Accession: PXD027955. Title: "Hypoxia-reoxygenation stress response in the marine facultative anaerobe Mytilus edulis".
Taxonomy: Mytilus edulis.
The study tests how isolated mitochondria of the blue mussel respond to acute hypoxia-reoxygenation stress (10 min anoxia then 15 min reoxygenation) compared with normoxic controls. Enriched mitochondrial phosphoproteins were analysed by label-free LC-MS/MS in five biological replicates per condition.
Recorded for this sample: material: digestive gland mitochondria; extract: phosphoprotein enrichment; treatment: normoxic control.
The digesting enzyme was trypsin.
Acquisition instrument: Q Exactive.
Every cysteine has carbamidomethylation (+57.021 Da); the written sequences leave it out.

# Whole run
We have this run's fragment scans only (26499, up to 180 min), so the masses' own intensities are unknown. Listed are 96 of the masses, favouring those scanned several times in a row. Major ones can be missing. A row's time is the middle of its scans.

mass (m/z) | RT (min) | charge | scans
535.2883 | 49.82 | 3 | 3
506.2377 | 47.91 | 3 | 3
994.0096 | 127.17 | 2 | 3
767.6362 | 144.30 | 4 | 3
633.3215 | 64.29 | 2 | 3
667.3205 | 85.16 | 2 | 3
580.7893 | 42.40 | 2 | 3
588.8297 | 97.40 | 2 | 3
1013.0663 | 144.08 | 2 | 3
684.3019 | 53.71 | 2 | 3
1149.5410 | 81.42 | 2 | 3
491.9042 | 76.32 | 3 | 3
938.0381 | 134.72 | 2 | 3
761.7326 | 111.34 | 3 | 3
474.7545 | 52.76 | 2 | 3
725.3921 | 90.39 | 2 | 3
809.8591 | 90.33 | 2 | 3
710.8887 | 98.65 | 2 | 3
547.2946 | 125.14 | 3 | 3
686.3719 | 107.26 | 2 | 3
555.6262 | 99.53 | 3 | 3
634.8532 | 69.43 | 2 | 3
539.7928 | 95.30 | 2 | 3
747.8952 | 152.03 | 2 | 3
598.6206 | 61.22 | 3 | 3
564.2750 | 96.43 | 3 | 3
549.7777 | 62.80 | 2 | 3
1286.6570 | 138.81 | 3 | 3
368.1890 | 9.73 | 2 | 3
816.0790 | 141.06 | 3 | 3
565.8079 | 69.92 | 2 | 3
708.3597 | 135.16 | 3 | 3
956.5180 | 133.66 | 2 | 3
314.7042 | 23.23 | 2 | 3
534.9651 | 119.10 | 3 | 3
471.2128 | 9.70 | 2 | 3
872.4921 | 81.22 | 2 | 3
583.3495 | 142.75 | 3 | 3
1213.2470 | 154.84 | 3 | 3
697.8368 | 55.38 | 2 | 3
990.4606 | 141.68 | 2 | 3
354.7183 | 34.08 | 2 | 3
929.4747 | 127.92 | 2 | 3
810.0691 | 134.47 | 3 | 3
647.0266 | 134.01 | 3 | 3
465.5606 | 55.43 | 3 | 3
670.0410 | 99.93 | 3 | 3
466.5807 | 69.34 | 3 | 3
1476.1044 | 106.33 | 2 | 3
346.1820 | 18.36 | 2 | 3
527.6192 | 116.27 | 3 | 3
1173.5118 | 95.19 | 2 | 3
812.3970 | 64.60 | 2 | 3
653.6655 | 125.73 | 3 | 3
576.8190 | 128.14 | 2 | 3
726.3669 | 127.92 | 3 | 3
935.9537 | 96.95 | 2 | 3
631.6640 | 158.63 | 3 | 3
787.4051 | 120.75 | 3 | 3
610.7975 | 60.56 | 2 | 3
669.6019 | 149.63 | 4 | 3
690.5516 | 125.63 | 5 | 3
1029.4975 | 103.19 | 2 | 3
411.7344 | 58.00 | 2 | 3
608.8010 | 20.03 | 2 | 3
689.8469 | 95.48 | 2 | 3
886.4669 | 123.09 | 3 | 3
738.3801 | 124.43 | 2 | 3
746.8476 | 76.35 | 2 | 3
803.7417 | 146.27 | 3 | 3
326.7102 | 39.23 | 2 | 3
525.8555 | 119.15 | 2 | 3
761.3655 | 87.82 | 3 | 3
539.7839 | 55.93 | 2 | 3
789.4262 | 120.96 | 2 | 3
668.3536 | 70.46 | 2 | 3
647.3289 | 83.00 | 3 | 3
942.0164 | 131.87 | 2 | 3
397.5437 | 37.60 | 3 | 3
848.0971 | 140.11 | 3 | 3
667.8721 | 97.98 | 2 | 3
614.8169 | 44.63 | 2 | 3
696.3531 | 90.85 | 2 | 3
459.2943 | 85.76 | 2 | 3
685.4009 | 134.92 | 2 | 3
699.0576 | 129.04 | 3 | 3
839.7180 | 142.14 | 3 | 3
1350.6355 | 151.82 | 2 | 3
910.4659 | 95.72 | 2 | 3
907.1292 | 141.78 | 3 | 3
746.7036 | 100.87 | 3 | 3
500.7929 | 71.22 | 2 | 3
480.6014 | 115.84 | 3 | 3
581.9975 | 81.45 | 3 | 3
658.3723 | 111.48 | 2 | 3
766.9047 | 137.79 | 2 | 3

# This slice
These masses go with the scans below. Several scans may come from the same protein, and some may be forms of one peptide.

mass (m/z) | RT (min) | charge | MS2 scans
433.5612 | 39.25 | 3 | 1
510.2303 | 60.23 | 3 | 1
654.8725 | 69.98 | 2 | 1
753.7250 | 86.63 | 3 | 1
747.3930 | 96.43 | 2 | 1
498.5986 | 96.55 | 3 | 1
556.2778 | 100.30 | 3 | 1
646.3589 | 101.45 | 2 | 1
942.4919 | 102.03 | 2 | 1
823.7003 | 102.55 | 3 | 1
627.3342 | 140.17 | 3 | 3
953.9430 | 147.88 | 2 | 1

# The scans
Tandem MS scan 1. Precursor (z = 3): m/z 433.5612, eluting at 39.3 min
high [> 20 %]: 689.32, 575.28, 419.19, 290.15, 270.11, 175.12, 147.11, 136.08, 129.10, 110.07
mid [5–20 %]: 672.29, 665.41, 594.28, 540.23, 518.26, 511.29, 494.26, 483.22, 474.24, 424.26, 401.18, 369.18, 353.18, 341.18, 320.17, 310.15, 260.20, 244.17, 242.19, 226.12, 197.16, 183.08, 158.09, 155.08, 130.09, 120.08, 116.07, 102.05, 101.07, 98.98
Ranked matches:
#1 KIPN(+0.98)GVNGVEDR, fairly high, 90%
Explained peaks: 102.05 = Imm-E, 158.09 = y(1)-NH3, 175.12 = y(1), 242.19 = b(2), 270.11 = int. PN(+0.98)G, 290.15 = y(2), 369.18 = int. PN(+0.98)GV, 401.18 = y(3)-H2O, 419.19 = y(3), 483.22 = int. PN(+0.98)GVN, 494.26 = b(5)-NH3, 511.29 = b(5), 518.26 = y(4), 575.28 = y(5), 672.29 = y(6)-NH3, 689.32 = y(6)

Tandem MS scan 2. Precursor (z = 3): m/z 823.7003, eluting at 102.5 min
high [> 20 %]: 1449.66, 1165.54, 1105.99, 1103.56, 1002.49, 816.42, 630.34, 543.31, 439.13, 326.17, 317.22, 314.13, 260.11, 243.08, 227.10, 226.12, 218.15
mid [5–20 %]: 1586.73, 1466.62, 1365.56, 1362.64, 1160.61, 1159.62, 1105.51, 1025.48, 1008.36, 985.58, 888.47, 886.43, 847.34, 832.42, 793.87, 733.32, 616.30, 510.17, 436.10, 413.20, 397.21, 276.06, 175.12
Ranked matches:
#1 VCCDYALHSCVTWWSPEVAK selected as M+1, high, 99%
Explained peaks: 218.15 = y(2), 227.10 = int. PE, 260.11 = b(2), 276.06 = int. CD, 314.13 = int. SPE, 317.22 = y(3), 326.17 = int. PEV, 397.21 = int. PEVA, 413.20 = int. SPEV, 436.10 = int. CCD, 439.13 = int. CDY, 510.17 = int. CDYA, 543.31 = y(5), 630.34 = y(6), 793.87 = y(13)++, 816.42 = y(7), 1002.49 = y(8), 1103.56 = y(9), 1362.64 = y(11), 1365.56 = b(11), 1449.66 = y(12), 1586.73 = y(13)

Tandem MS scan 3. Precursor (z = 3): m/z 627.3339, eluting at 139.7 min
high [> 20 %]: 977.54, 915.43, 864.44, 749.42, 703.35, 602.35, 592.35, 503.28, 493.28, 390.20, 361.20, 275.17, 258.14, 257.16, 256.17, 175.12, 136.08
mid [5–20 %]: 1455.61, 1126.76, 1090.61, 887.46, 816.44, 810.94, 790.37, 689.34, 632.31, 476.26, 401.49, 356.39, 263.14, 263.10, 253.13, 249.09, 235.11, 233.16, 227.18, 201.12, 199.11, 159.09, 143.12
Ranked matches:
#1 AALAGGTTM(+15.99)IIDFVLDQK, high, 99%
Explained peaks: 227.18 = int. II, 235.11 = int. DF-CO, 249.09 = int. TM(+15.99), 256.17 = b(3), 257.16 = y(2)-H2O, 258.14 = y(2)-NH3, 263.10 = int. DF, 275.17 = y(2), 390.20 = y(3), 503.28 = y(4), 602.35 = y(5), 749.42 = y(6), 790.37 = b(9), 864.44 = y(7), 977.54 = y(8), 1090.61 = y(9)

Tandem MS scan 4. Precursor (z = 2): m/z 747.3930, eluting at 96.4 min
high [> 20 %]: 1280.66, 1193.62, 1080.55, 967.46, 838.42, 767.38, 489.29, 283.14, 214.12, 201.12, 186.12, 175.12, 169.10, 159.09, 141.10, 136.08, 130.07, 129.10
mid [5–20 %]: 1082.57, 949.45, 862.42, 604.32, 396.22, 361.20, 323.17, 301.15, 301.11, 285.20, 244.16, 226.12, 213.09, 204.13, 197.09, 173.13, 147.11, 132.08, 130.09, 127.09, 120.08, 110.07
Ranked matches:
#1 NVSLLEAYDKWR, high, 99%
Explained peaks: 136.08 = Imm-Y, 159.09 = Imm-W, 173.13 = int. SL-CO, 175.12 = y(1), 186.12 = a(2), 197.09 = b(2)-NH3, 201.12 = int. SL, 214.12 = b(2), 283.14 = b(3)-H2O, 301.15 = b(3), 361.20 = y(2), 396.22 = b(4)-H2O, 489.29 = y(3), 604.32 = y(4), 767.38 = y(5), 838.42 = y(6), 949.45 = y(7)-H2O, 967.46 = y(7), 1080.55 = y(8), 1193.62 = y(9), 1280.66 = y(10)

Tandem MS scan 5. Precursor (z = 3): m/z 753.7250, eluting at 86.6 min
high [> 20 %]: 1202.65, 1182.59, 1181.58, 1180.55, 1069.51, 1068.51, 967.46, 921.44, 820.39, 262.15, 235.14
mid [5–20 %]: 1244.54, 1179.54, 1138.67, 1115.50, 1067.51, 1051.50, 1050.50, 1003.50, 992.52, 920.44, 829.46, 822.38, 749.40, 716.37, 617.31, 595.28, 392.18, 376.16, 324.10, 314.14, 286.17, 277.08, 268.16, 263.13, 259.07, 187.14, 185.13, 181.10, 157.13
Ranked matches:
#1 AITLANQANCPLYIVHVM(+15.99)SK, fairly high, 90%
Explained peaks: 157.13 = a(2), 185.13 = b(2), 268.16 = b(3)-H2O, 286.17 = b(3), 617.31 = y(5), 716.37 = y(6), 829.46 = y(7), 992.52 = y(8), 1202.65 = y(10)
Further peaks fit a co-eluting peptide: YVEM(+15.99)FPQFADSR, 2+, precursor 753.34. Ions: 262.15 = y(2), 392.18 = b(3), 595.28 = y(5), 820.39 = y(7), 967.46 = y(8)

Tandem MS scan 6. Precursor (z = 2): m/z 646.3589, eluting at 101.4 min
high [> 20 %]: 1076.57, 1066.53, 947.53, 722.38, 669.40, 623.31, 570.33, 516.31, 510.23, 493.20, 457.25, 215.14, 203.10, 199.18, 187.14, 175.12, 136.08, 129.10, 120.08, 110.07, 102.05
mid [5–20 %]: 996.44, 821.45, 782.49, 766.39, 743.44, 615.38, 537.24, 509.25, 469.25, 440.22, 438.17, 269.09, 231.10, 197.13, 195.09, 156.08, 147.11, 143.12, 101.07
Ranked matches:
#1 (-17.03)-QIGNNLVIPGGAR, fairly high, 90%
Explained peaks: 101.07 = Imm-Q, 175.12 = y(1), 197.13 = a(2), 440.22 = y(5)-NH3, 457.25 = y(5), 493.20 = b(5)-NH3, 510.23 = b(5), 570.33 = y(6), 623.31 = b(6), 669.40 = y(7), 722.38 = b(7), 782.49 = y(8)

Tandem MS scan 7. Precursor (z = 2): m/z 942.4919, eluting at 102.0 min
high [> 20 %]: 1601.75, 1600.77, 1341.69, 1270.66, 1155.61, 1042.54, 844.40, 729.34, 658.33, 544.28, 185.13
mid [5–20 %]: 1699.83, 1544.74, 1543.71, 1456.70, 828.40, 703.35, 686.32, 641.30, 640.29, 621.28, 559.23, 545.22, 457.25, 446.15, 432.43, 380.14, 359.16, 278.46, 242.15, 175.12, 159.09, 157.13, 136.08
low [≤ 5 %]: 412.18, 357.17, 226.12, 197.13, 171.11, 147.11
Ranked matches:
#1 IAVGSDADIVVWNPNASR, fairly high, 90%
Explained peaks: 157.13 = a(2), 159.09 = Imm-W, 171.11 = int. AV, 175.12 = y(1), 185.13 = b(2), 359.16 = int. VGSD, 544.28 = y(5), 641.30 = y(6)-NH3, 658.33 = y(6), 729.34 = b(8), 844.40 = y(7), 1042.54 = y(9), 1155.61 = y(10), 1270.66 = y(11), 1341.69 = y(12), 1456.70 = y(13), 1600.77 = y(15), 1699.83 = y(16)

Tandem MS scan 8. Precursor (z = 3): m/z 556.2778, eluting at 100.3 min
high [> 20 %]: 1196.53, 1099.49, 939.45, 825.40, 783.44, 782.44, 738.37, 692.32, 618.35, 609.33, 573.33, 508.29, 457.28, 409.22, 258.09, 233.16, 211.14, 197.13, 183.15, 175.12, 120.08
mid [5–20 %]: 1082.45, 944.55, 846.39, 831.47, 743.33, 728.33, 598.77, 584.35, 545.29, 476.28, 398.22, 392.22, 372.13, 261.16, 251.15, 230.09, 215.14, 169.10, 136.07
Ranked matches:
#1 FIPLPCNSETVFSR, high, 99%
Explained peaks: 120.08 = Imm-F, 175.12 = y(1), 183.15 = int. IP-CO, 211.14 = int. IP, 230.09 = int. PC-CO, 233.16 = a(2), 258.09 = int. PC, 261.16 = b(2), 372.13 = int. PCN, 409.22 = y(3), 508.29 = y(4), 598.77 = y(10)++, 609.33 = y(5), 738.37 = y(6), 825.40 = y(7), 939.45 = y(8), 1082.45 = y(9)-NH3, 1099.49 = y(9), 1196.53 = y(10)
Further peaks fit a co-eluting peptide: LHFFM(+15.99)PGFVPLTSR, 3+, precursor 555.63. Ions: 251.15 = b(2), 398.22 = b(3), 476.28 = y(4), 545.29 = b(4), 573.33 = y(5), 692.32 = b(5), 846.39 = b(7)

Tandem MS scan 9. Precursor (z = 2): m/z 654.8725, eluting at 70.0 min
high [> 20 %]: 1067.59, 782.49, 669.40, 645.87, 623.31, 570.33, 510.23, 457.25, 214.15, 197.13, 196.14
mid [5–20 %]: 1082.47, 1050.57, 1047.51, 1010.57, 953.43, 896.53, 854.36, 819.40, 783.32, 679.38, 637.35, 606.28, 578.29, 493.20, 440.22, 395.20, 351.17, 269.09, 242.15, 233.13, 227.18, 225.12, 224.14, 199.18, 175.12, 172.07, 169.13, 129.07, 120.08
Relative to scan 6, this peptide measures about 17.03 Da heavier. The peaks in common include that scan's y(1), y(5), y(6), y(7) and y(8).
Ranked matches:
#1 QIGNNLVIPGGAR, high, 99%
Explained peaks: 129.07 = int. GA, 172.07 = int. GN, 175.12 = y(1), 214.15 = a(2), 224.14 = b(2)-H2O, 225.12 = b(2)-NH3, 242.15 = b(2), 395.20 = b(4)-H2O, 440.22 = y(5)-NH3, 457.25 = y(5), 510.23 = b(5)-NH3, 570.33 = y(6), 623.31 = b(6)-NH3, 645.87 = precursor-H2O++, 669.40 = y(7), 782.49 = y(8), 896.53 = y(9), 1010.57 = y(10), 1050.57 = y(11)-NH3, 1067.59 = y(11)

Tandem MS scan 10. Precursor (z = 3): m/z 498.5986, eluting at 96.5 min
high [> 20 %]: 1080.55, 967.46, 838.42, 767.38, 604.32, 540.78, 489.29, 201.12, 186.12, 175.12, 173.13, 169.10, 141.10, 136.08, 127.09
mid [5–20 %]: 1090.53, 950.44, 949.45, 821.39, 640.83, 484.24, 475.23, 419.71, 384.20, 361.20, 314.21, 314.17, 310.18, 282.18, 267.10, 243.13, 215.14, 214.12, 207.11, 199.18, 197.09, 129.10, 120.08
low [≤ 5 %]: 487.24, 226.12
Same neutral mass as scan 4, in a different charge state and at about the same time. Recurring here: scan 4's y(1), y(2), y(3), y(4), y(5), y(6), y(7) and y(8).
Ranked matches:
#1 NVSLLEAYDKWR, high, 99%
Explained peaks: 136.08 = Imm-Y, 173.13 = int. SL-CO, 175.12 = y(1), 186.12 = a(2), 197.09 = b(2)-NH3, 201.12 = int. SL, 214.12 = b(2), 215.14 = int. LE-CO, 243.13 = int. LE, 314.17 = int. LEA, 314.21 = int. SLL, 361.20 = y(2), 384.20 = y(5)++, 419.71 = y(6)++, 475.23 = y(7)-H2O++, 484.24 = y(7)++, 489.29 = y(3), 540.78 = y(8)++, 604.32 = y(4), 640.83 = y(10)++, 767.38 = y(5), 821.39 = y(6)-NH3, 838.42 = y(6), 949.45 = y(7)-H2O, 950.44 = y(7)-NH3, 967.46 = y(7), 1080.55 = y(8)

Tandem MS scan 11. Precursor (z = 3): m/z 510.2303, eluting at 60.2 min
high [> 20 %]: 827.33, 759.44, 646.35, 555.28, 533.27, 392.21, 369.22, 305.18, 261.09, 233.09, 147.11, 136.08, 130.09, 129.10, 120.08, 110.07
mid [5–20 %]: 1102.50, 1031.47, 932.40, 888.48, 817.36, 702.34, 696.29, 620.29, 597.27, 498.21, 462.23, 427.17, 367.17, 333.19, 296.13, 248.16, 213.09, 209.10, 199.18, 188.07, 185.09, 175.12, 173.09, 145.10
Ranked matches:
#1 MGTHAVDDFYSGTK, high, 99%
Explained peaks: 110.07 = Imm-H, 120.08 = Imm-F, 129.10 = y(1)-H2O, 130.09 = y(1)-NH3, 136.08 = Imm-Y, 147.11 = y(1), 209.10 = int. HA, 248.16 = y(2), 296.13 = int. GTH, 305.18 = y(3), 367.17 = int. GTHA, 392.21 = y(4), 427.17 = b(4), 498.21 = b(5), 555.28 = y(5), 597.27 = b(6), 620.29 = y(11)++, 702.34 = y(6), 827.33 = b(8), 932.40 = y(8), 1031.47 = y(9), 1102.50 = y(10)

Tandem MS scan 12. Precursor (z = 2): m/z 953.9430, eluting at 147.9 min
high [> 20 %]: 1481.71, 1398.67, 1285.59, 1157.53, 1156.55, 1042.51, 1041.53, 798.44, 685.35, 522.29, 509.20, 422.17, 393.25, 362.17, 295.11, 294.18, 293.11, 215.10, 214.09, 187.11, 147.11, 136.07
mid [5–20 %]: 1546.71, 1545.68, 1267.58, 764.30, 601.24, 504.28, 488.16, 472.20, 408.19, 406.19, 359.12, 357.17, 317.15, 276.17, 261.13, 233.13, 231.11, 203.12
Ranked matches:
#1 DVFM(+15.99)LEDNELYEVFK, high, 99%
Explained peaks: 136.07 = Imm-Y, 147.11 = y(1), 187.11 = a(2), 215.10 = b(2), 233.13 = int. M(+15.99)L-CO, 261.13 = int. M(+15.99)L, 276.17 = y(2)-H2O, 293.11 = int. YE, 294.18 = y(2), 295.11 = int. FM(+15.99), 357.17 = int. NEL, 359.12 = int. EDN, 362.17 = b(3), 393.25 = y(3), 406.19 = int. ELY, 408.19 = int. FM(+15.99)L, 472.20 = int. LEDN, 488.16 = int. EDNE, 504.28 = y(4)-H2O, 509.20 = b(4), 522.29 = y(4), 685.35 = y(5), 798.44 = y(6), 1041.53 = y(8), 1156.55 = y(9), 1267.58 = y(10)-H2O, 1285.59 = y(10), 1398.67 = y(11), 1481.71 = y(12)-CH4SO

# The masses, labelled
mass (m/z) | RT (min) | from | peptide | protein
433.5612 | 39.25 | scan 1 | KIPN(+0.98)GVNGVEDR | dihydropyrimidinase (A0A8S3UCQ4)
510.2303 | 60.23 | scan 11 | MGTHAVDDFYSGTK | dihydropyrimidinase (A0A8S3UCQ4)
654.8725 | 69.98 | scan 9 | QIGNNLVIPGGAR | dihydropyrimidinase (A0A8S3UCQ4)
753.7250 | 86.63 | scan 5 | AITLANQANCPLYIVHVM(+15.99)SK | dihydropyrimidinase (A0A8S3UCQ4)
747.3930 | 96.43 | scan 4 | NVSLLEAYDKWR | dihydropyrimidinase (A0A8S3UCQ4)
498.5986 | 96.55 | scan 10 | NVSLLEAYDKWR | dihydropyrimidinase (A0A8S3UCQ4)
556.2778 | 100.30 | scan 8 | FIPLPCNSETVFSR | dihydropyrimidinase (A0A8S3UCQ4)
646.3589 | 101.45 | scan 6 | (-17.03)-QIGNNLVIPGGAR | dihydropyrimidinase (A0A8S3UCQ4)
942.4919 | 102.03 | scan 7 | IAVGSDADIVVWNPNASR | dihydropyrimidinase (A0A8S3UCQ4)
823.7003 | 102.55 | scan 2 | VCCDYALHSCVTWWSPEVAK selected as M+1 | a variant or close relative of dihydropyrimidinase (A0A8S3UCQ4)
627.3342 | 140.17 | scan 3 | AALAGGTTM(+15.99)IIDFVLDQK | dihydropyrimidinase (A0A8S3UCQ4)
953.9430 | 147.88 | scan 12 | DVFM(+15.99)LEDNELYEVFK | dihydropyrimidinase (A0A8S3UCQ4)

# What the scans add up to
- Scans 1, 2, 3, 4, 5, 6, 7, 8, 9, 10, 11 and 12: 10 peptides of dihydropyrimidinase (MEDL_51072, A0A8S3UCQ4) or of its close relatives.